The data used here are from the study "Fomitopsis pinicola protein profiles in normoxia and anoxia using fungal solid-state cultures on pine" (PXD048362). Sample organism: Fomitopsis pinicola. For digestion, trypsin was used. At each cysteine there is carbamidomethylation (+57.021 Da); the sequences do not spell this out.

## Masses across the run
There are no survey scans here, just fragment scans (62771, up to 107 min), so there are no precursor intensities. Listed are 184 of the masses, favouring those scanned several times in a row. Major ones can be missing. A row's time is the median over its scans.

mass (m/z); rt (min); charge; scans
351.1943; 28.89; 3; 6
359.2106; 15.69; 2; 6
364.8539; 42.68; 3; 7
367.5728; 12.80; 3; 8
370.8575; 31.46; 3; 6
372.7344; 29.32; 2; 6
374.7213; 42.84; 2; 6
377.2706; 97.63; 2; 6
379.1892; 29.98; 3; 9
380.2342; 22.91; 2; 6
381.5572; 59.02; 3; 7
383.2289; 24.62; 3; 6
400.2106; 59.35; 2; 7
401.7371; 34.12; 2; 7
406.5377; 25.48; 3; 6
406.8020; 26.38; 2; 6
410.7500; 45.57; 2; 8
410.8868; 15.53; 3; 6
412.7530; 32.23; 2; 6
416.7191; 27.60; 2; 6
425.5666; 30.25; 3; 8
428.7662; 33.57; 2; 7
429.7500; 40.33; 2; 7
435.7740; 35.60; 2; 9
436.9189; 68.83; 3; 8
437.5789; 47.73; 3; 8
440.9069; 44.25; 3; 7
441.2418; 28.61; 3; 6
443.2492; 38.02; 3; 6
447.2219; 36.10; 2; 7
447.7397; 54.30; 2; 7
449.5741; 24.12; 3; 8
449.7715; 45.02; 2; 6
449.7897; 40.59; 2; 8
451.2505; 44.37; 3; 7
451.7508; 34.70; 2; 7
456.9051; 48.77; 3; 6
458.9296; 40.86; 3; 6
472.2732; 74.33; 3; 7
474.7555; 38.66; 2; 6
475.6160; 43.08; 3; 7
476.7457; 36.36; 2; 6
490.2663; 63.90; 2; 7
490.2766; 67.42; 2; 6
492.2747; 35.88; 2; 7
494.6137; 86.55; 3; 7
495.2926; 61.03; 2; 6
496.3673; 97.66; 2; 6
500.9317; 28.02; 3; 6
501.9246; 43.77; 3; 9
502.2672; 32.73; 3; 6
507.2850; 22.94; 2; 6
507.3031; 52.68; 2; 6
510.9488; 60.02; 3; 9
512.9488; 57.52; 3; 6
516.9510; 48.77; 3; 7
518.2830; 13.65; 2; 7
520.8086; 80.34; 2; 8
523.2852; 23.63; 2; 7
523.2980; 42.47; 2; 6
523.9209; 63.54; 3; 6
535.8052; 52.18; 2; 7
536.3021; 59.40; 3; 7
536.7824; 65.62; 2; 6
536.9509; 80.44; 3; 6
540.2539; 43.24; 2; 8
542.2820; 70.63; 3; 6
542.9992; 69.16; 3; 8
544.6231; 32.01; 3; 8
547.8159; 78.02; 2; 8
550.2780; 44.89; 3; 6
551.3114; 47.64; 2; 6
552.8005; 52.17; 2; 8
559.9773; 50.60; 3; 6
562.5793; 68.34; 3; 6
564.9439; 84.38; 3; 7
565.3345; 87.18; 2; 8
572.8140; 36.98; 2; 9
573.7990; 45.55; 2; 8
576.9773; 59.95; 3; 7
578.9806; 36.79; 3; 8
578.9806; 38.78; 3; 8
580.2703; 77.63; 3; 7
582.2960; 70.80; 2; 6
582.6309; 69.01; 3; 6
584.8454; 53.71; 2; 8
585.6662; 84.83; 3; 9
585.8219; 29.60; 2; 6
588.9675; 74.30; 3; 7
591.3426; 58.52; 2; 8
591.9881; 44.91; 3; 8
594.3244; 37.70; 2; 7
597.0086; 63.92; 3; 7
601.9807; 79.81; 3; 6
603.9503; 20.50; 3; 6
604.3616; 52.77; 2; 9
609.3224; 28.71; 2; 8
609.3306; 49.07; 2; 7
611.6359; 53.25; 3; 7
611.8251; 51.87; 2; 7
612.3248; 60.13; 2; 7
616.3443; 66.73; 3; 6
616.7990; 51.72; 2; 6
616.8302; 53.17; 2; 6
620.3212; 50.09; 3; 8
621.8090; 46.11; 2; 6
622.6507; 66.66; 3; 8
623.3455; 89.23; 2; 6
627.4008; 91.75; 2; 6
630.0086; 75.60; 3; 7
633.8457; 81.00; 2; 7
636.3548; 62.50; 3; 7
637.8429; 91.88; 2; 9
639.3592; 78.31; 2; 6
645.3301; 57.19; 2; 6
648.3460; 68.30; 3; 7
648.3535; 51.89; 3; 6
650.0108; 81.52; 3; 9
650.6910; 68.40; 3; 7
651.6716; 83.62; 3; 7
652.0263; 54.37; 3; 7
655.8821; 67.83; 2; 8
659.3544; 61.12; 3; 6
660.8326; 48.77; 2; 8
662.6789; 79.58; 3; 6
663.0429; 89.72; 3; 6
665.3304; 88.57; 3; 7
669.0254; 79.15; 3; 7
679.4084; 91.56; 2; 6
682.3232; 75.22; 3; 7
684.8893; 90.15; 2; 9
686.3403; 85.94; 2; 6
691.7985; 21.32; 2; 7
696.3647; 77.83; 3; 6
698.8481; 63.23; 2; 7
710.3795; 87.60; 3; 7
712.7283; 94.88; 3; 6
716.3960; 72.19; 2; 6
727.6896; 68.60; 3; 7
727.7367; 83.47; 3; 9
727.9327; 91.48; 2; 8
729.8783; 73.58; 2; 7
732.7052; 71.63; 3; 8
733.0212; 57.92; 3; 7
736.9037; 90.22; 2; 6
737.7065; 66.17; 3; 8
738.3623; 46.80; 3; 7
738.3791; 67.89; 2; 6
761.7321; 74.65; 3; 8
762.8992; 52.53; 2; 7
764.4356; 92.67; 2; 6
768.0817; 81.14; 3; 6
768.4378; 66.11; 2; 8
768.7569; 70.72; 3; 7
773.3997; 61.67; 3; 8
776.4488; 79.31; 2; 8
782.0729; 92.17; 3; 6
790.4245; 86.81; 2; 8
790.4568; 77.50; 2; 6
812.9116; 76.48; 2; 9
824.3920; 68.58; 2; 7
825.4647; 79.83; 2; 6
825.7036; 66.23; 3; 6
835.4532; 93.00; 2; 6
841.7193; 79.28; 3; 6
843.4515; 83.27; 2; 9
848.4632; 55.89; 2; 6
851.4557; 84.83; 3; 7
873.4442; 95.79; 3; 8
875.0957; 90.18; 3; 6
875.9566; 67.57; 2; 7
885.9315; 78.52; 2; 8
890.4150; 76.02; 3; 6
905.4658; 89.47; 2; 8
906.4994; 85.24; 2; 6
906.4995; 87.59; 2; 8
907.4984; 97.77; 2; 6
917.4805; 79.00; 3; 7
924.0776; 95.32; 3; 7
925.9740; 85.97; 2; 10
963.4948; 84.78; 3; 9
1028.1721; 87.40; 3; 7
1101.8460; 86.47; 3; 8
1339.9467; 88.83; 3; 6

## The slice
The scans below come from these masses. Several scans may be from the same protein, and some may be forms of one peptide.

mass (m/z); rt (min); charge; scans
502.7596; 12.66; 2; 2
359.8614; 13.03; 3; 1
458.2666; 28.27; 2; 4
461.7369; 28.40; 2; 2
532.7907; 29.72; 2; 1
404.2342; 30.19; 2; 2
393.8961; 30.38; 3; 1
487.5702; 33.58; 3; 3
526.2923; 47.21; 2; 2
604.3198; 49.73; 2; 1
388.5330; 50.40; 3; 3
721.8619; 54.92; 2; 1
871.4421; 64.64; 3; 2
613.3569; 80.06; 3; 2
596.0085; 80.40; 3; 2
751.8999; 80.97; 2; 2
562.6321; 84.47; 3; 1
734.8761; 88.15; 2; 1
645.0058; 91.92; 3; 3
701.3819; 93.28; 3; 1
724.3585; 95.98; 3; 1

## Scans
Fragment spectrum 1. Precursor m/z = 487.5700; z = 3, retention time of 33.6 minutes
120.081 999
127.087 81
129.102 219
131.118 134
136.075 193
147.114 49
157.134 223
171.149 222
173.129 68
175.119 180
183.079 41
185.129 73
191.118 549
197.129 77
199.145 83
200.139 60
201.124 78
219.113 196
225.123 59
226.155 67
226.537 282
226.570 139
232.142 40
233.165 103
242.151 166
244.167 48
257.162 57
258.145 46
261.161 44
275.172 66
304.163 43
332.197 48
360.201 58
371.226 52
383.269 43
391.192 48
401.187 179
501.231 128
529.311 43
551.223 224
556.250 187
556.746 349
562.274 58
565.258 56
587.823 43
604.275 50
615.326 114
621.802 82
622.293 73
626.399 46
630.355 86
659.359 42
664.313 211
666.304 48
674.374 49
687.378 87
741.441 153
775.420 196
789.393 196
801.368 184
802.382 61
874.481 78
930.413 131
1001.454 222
Suggested sequence: AFLQAEHLCSER
Assignment confidence: near certain
Other contenders: nothing close
Peak labels:
120.081 immonium F
191.118 a2
556.746 y9-NH3 2+
551.223 y4
1001.454 y8
664.313 y5
219.113 b2
556.250 y9-H2O 2+
801.368 y6
175.119 y1
401.187 y6 2+
242.151 internal-LQ
930.413 y7
501.231 y8 2+
233.165 internal-FL-CO
621.802 y10 2+
565.258 y9 2+
332.197 b3
391.192 y3
261.161 internal-FL
304.163 y2

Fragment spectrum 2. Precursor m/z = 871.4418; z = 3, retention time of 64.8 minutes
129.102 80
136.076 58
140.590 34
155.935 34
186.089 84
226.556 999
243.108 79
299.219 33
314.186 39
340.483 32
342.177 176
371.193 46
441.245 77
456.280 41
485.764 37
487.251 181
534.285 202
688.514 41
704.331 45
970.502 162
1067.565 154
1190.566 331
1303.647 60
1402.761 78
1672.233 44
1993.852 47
Suggested sequence: LKDVPDANYLSTNNPPQGEVWVR
Assignment confidence: toss-up
Other contenders: nothing close
Peak labels:
534.285 y9 2+
970.502 y8
1067.565 y9
136.076 immonium Y
456.280 b4
485.764 y8 2+

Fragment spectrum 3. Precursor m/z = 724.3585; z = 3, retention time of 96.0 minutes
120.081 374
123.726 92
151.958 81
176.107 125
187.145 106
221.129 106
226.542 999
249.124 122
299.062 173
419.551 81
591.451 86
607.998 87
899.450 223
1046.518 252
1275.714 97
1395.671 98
Suggested sequence: FTLDSATEFLFGACVHSLR
Assignment confidence: toss-up
Other contenders: nothing close
Peak labels:
120.081 immonium F
1046.518 y9
899.450 y8
249.124 b2
221.129 a2

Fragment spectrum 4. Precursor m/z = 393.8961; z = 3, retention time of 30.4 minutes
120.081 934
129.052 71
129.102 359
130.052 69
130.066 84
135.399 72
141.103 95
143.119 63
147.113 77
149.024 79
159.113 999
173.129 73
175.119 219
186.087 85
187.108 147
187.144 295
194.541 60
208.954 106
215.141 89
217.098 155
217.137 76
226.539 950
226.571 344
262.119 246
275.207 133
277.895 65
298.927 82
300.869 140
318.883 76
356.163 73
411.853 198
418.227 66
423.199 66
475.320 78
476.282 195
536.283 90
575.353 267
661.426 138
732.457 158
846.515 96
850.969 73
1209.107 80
Suggested sequence: SVFNASVSIKK
Assignment confidence: near certain
Other contenders: nothing close
Peak labels:
159.113 a2
120.081 immonium F
129.102 y1-H2O
732.457 y7
187.108 b2
661.426 y6
275.207 y2
846.515 y8
475.320 y4
147.113 y1

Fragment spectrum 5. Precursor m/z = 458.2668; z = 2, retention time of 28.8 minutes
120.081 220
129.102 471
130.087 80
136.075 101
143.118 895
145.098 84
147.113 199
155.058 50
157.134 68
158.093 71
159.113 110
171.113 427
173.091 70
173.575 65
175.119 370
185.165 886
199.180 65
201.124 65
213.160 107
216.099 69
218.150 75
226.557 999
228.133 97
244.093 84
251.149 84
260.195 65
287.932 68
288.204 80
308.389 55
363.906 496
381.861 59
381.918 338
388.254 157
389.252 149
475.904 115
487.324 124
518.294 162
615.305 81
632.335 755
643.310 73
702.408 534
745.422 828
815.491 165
Suggested sequence: AVINETLR
Assignment confidence: near certain
Other contenders: nothing close
Peak labels:
143.118 a2
745.422 y6
632.335 y5
171.113 b2
175.119 y1
518.294 y4
389.252 y3
615.305 y5-NH3
288.204 y2
158.093 y1-NH3

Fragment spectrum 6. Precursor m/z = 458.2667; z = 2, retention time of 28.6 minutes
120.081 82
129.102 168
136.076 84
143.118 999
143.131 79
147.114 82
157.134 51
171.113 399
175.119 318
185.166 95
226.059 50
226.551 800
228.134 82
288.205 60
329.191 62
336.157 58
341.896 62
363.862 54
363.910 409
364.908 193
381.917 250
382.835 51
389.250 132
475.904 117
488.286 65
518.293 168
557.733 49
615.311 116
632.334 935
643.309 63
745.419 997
Same precursor as scan 5 and at about the same time. Recurring here: that scan's b2, y1, y2, y3, y4, y5 and y6.
Suggested sequence: AVINETLR
Assignment confidence: near certain
Other contenders: nothing close
Peak labels:
143.118 a2
745.419 y6
632.334 y5
171.113 b2
175.119 y1
518.293 y4
389.250 y3
615.311 y5-NH3
228.134 internal-IN
288.205 y2

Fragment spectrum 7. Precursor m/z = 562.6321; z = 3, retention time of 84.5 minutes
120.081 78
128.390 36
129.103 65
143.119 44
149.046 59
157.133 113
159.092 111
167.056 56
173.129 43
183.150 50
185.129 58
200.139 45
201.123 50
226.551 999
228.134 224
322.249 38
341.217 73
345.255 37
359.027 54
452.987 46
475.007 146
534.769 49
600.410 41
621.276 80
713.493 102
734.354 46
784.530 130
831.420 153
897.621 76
Suggested sequence: ALQDKLWPLWEMR
Assignment confidence: very likely
Other contenders: nothing close
Peak labels:
831.420 y6
157.133 a2
159.092 immonium W
621.276 y4
185.129 b2
734.354 y5
Probably mixed in: LNLALVQILK, charge 2, m/z 562.87; its peaks: b2 228.134, b3 341.217, y5 600.410, y6 713.493, y7 784.530

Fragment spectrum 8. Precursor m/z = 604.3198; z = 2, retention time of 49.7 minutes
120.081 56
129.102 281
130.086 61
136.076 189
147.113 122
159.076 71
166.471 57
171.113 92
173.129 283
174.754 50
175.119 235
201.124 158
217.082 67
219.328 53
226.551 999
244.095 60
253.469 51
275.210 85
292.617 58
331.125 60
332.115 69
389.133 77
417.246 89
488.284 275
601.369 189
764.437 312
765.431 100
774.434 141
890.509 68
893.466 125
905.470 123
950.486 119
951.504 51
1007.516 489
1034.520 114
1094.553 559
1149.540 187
Suggested sequence: LSGGEYIALER
Assignment confidence: near certain
Other contenders: nothing close
Peak labels:
1094.553 y10
1007.516 y9
764.437 y6
173.129 a2
488.284 y4
175.119 y1
136.076 immonium Y
601.369 y5
201.124 b2
893.466 y7
950.486 y8
417.246 y3
331.125 internal-SGGE
244.095 internal-GGE

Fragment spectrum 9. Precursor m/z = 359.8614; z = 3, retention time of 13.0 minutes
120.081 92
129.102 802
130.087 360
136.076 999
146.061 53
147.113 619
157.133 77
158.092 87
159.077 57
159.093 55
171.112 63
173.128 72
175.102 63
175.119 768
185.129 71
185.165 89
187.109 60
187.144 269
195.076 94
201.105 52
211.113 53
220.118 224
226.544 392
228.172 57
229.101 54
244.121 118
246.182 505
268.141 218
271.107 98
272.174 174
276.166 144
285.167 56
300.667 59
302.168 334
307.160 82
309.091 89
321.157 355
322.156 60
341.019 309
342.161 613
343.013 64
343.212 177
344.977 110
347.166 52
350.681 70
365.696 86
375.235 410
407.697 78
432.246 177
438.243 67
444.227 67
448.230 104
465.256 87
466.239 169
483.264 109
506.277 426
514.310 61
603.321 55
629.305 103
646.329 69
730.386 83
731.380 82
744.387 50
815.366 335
Suggested sequence: QRPTYADVK
Assignment confidence: near certain
Other contenders: nothing close
Peak labels:
136.076 immonium Y
129.102 y1-H2O
147.113 y1
246.182 y2
130.087 y1-NH3
815.366 b7-NH3
268.141 b2-NH3
432.246 y4
466.239 b8 2+
483.264 b4
629.305 b5-NH3
465.256 b4-H2O
407.697 b7-H2O 2+
646.329 b5
228.172 y2-H2O
285.167 b2

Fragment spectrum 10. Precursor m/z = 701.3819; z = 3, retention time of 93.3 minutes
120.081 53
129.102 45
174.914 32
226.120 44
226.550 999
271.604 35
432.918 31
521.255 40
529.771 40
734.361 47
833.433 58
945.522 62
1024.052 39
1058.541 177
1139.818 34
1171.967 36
Suggested sequence: AFKPTIMVGVPQVWEMIR
Assignment confidence: toss-up
Other contenders: nothing close
Peak labels:
1058.541 y8
945.522 b9
833.433 y6
120.081 immonium F
734.361 y5
521.255 y8-NH3 2+
529.771 y8 2+

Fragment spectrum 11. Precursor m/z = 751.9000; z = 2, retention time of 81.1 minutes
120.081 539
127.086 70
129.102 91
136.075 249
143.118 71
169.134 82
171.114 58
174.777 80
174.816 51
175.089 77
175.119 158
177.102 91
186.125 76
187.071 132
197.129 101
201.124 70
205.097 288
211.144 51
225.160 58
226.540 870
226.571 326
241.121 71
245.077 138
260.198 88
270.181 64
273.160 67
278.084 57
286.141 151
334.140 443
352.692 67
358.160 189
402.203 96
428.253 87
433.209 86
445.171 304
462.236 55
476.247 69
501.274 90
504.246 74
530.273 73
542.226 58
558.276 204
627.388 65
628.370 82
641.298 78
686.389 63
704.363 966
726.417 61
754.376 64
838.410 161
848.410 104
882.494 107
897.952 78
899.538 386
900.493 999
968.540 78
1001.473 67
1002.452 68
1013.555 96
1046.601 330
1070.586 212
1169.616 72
Suggested sequence: FGEVGLPVPSMEIK
Assignment confidence: near certain
Other contenders: nothing close
Peak labels:
900.493 y8
704.363 y6
120.081 immonium F
334.140 b3
205.097 b2
1070.586 y10
286.141 internal-GEV
1013.555 y9
129.102 y1-H2O
177.102 a2
260.198 y2
433.209 b4
641.298 internal-PVPSME
270.181 internal-VGL

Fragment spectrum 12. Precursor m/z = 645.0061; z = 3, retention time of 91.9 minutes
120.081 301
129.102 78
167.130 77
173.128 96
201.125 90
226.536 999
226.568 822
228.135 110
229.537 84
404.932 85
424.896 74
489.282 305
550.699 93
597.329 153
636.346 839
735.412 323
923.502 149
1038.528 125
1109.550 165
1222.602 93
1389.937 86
Suggested sequence: AGVPGLSELADSTVFSQVR
Assignment confidence: very likely
Other contenders: nothing close
Peak labels:
636.346 y5
735.412 y6
489.282 y4
120.081 immonium F
1109.550 y10
597.329 internal-PGLSEL
923.502 y8
1038.528 y9
228.135 b3
173.128 internal-LS-CO
201.125 internal-LS

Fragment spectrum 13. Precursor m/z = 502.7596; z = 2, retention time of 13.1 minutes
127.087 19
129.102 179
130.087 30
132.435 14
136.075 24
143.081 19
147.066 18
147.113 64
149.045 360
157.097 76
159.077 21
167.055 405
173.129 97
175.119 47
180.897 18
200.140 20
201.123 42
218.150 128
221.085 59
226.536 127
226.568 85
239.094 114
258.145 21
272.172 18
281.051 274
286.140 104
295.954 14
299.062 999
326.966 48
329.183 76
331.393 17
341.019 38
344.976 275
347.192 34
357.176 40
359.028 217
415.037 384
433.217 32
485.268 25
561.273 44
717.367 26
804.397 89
Suggested sequence: SLSGVQSGGGR
Assignment confidence: very likely
Other contenders: nothing close
Peak labels:
173.129 a2
804.397 y9
175.119 y1
561.273 y6
201.123 b2
433.217 y5
717.367 y8

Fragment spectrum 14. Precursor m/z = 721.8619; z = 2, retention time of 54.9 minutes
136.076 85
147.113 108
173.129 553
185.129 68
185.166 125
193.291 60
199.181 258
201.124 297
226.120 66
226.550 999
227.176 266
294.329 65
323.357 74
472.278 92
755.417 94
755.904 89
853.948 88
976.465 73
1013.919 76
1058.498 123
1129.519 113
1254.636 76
Suggested sequence: TVLATEFQNYEK
Assignment confidence: very likely
Other contenders: nothing close
Peak labels:
173.129 a2
201.124 b2
1058.498 y8
1129.519 y9
147.113 y1
136.076 immonium Y

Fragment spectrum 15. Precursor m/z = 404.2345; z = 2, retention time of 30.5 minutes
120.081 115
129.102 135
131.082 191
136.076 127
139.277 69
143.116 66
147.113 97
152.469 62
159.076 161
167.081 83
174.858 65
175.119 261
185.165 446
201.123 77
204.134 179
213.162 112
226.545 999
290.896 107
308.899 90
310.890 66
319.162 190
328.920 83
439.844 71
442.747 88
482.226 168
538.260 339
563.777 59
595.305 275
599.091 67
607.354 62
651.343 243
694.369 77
Suggested sequence: IVIYDGK
Assignment confidence: near certain
Other contenders: nothing close
Peak labels:
185.165 a2
595.305 y5
319.162 y3
204.134 y2
482.226 y4
129.102 y1-H2O
136.076 immonium Y
213.162 b2
147.113 y1
694.369 y6

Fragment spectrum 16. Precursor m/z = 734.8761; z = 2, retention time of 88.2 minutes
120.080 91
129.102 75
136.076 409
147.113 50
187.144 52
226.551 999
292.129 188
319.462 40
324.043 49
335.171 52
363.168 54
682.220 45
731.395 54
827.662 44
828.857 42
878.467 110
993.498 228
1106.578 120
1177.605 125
Suggested sequence: AGYAIDFQDLISR
Assignment confidence: very likely
Other contenders: nothing close
Peak labels:
136.076 immonium Y
993.498 y8
292.129 b3
1177.605 y10
1106.578 y9
878.467 y7
120.080 immonium F
731.395 y6
363.168 b4
335.171 a4

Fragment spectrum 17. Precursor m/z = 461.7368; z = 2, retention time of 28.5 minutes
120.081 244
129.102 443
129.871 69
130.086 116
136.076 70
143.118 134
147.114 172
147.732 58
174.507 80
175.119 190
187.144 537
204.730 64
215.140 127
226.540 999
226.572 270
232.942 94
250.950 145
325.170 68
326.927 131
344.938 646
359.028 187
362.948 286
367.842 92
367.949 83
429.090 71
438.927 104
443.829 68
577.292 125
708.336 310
Suggested sequence: TLMDTSVR
Assignment confidence: toss-up
Other contenders: nothing close
Peak labels:
187.144 a2
708.336 y6
175.119 y1
215.140 b2
577.292 y5

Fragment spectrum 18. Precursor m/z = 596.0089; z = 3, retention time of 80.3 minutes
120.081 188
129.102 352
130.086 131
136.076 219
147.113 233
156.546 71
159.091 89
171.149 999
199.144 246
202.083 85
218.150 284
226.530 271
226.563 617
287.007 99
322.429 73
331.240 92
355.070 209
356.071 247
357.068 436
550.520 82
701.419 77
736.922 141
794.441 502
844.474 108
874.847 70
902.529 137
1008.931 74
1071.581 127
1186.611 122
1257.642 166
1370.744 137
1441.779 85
Suggested sequence: VVDAYLRPILEDALAK
Assignment confidence: very likely
Other contenders: nothing close
Peak labels:
171.149 a2
794.441 y14 2+
129.102 y1-H2O
218.150 y2
199.144 b2
147.113 y1
136.076 immonium Y
736.922 y13 2+
130.086 y1-NH3
331.240 y3
701.419 y12 2+

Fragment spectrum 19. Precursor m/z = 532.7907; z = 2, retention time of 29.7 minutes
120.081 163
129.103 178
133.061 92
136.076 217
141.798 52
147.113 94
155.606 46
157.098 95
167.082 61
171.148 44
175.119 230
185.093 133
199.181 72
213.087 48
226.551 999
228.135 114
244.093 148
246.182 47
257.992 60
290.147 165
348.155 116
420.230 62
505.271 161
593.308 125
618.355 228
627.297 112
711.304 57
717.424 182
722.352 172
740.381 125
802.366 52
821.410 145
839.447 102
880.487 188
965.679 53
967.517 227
Suggested sequence: PSYLVVGSSR
Assignment confidence: near certain
Other contenders: nothing close
Peak labels:
175.119 y1
967.517 y9
136.076 immonium Y
880.487 y8
717.424 y7
505.271 y5
185.093 b2
348.155 b3
157.098 a2
167.082 b2-H2O

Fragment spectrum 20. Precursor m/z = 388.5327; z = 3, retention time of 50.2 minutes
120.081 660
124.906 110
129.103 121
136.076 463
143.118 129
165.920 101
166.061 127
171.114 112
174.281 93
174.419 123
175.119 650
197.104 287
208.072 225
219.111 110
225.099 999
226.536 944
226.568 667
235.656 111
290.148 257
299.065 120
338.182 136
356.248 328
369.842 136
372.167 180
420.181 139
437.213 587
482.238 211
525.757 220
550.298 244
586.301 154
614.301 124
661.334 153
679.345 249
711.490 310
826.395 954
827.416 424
Suggested sequence: ISHFELFDR
Assignment confidence: near certain
Other contenders: nothing close
Peak labels:
225.099 internal-SH
826.395 y6
120.081 immonium F
175.119 y1
437.213 y3
197.104 internal-SH-CO
290.148 y2
679.345 y5
550.298 y4
525.757 y8 2+
482.238 y7 2+
372.167 internal-SHF
586.301 a5
661.334 y5-H2O
420.181 y3-NH3
338.182 b3
614.301 b5
219.111 y3 2+

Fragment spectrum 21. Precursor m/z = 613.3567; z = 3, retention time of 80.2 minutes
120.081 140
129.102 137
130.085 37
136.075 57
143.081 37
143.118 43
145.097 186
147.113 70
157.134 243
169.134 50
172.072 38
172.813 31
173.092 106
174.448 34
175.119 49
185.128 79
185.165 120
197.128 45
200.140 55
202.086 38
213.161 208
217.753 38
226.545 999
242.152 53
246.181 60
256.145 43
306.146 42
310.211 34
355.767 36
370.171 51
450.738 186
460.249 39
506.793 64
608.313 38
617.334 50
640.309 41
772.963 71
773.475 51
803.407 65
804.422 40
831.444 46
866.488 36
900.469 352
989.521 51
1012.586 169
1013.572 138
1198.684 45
Suggested sequence: no confident match

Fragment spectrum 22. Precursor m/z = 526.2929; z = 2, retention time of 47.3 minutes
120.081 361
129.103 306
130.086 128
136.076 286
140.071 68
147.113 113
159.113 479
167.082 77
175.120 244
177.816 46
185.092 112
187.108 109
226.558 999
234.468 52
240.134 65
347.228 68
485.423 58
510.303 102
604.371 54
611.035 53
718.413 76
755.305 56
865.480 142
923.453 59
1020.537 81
Relative to scan 4, this peptide measures about 128.10 Da lighter. Shared peaks include that scan's b2 and y1. Moved by the same mass: scan 4's y4 to 347.228 (y3 here), y7 to 604.371 (y6 here), y8 to 718.413 (y7 here).
Suggested sequence: SVFNASVSIK
Assignment confidence: near certain
Other contenders: nothing close
Peak labels:
159.113 a2
120.081 immonium F
129.103 y1-H2O
865.480 y8
130.086 y1-NH3
147.113 y1
187.108 b2
718.413 y7
347.228 y3
604.371 y6

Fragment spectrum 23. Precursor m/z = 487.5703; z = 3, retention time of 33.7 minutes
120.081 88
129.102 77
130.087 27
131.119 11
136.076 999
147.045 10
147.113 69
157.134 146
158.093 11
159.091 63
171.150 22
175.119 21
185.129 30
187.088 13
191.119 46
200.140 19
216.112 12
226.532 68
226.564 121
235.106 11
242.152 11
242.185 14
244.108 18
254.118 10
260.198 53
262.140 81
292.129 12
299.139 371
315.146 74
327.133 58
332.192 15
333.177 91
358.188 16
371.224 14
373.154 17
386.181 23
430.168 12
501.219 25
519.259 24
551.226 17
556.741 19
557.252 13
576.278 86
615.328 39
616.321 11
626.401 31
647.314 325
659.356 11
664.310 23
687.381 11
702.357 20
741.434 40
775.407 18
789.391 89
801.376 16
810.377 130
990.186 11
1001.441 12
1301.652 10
The same precursor as scan 1 and at about the same time. Shared peaks include scan 1's b3, y1, y4, y5, y6, y8 and y8 2+.
Suggested sequence: AFLQAEHLCSER
Assignment confidence: very likely
Other contenders: nothing close
Peak labels:
120.081 immonium F
191.119 a2
501.219 y8 2+
664.310 y5
175.119 y1
556.741 y9-NH3 2+
551.226 y4
801.376 y6
332.192 b3
1001.441 y8
158.093 y1-NH3
Probably mixed in: YYAGWADK, charge 2, m/z 487.22; its peaks: y1 147.113, y2 262.140, b2 327.133, y3 333.177, y4 519.259, y5 576.278, y6 647.314, y7 810.377

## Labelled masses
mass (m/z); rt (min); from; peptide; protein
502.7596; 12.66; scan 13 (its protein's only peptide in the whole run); SLSGVQSGGGR; Ribosome maturation protein SDO1/SBDS N-terminal domain-containing protein (S8F2I9) (rests on one peptide)
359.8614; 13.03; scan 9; QRPTYADVK; Cytochrome P450 (S8EG44)
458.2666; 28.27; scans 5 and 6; AVINETLR; Cytochrome P450 (S8EG44)
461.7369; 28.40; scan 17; TLMDTSVR (uncertain); AMP-dependent synthetase/ligase domain-containing protein (S8DUH5), if the peptide is right
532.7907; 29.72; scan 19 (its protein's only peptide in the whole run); PSYLVVGSSR; NAD(P)-binding protein (A0A165MMW9) (rests on one peptide)
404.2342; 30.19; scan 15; IVIYDGK; AMP-dependent synthetase/ligase domain-containing protein (S8DUH5)
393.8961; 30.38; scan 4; SVFNASVSIKK; AMP-dependent synthetase/ligase domain-containing protein (S8DUH5)
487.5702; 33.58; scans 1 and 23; AFLQAEHLCSER; Cytochrome P450 (S8EG44)
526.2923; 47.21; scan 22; SVFNASVSIK; AMP-dependent synthetase/ligase domain-containing protein (S8DUH5)
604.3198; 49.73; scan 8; LSGGEYIALER; AMP-dependent synthetase/ligase domain-containing protein (S8DUH5)
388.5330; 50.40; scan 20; ISHFELFDR; Cytochrome P450 (S8EG44)
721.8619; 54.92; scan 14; TVLATEFQNYEK; Cytochrome P450 (S8EG44)
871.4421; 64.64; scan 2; LKDVPDANYLSTNNPPQGEVWVR (uncertain); AMP-dependent synthetase/ligase domain-containing protein (S8DUH5), if the peptide is right
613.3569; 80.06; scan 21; unknown; -
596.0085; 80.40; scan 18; VVDAYLRPILEDALAK; Cytochrome P450 (S8EG44)
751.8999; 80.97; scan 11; FGEVGLPVPSMEIK; AMP-dependent synthetase/ligase domain-containing protein (S8DUH5)
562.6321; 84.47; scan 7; ALQDKLWPLWEMR; Cytochrome P450 (S8EG44)
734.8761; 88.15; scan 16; AGYAIDFQDLISR; a variant or close relative of Cytochrome P450 (S8EG44)
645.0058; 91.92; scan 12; AGVPGLSELADSTVFSQVR; AMP-dependent synthetase/ligase domain-containing protein (S8DUH5)
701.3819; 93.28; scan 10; AFKPTIMVGVPQVWEMIR (uncertain); AMP-dependent synthetase/ligase domain-containing protein (S8DUH5), if the peptide is right
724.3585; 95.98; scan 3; FTLDSATEFLFGACVHSLR (uncertain); Cytochrome P450 (S8EG44), if the peptide is right

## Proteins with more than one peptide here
- Scans 1, 5, 6, 7, 9, 14, 16, 18, 20 and 23: 8 peptides of Cytochrome P450 (FOMPIDRAFT_1158182, S8EG44, Fomitopsis schrenkii) or of its close relatives. Scan 3 may belong here too.
- Scans 4, 8, 11, 12, 15 and 22: 6 peptides of AMP-dependent synthetase/ligase domain-containing protein (FOMPIDRAFT_1025485, S8DUH5, Fomitopsis schrenkii). These scans cover residues 151-157, 327-356, 411-424 and 500-510 of its 638 residues. Scans 2, 10 and 17 may belong here too.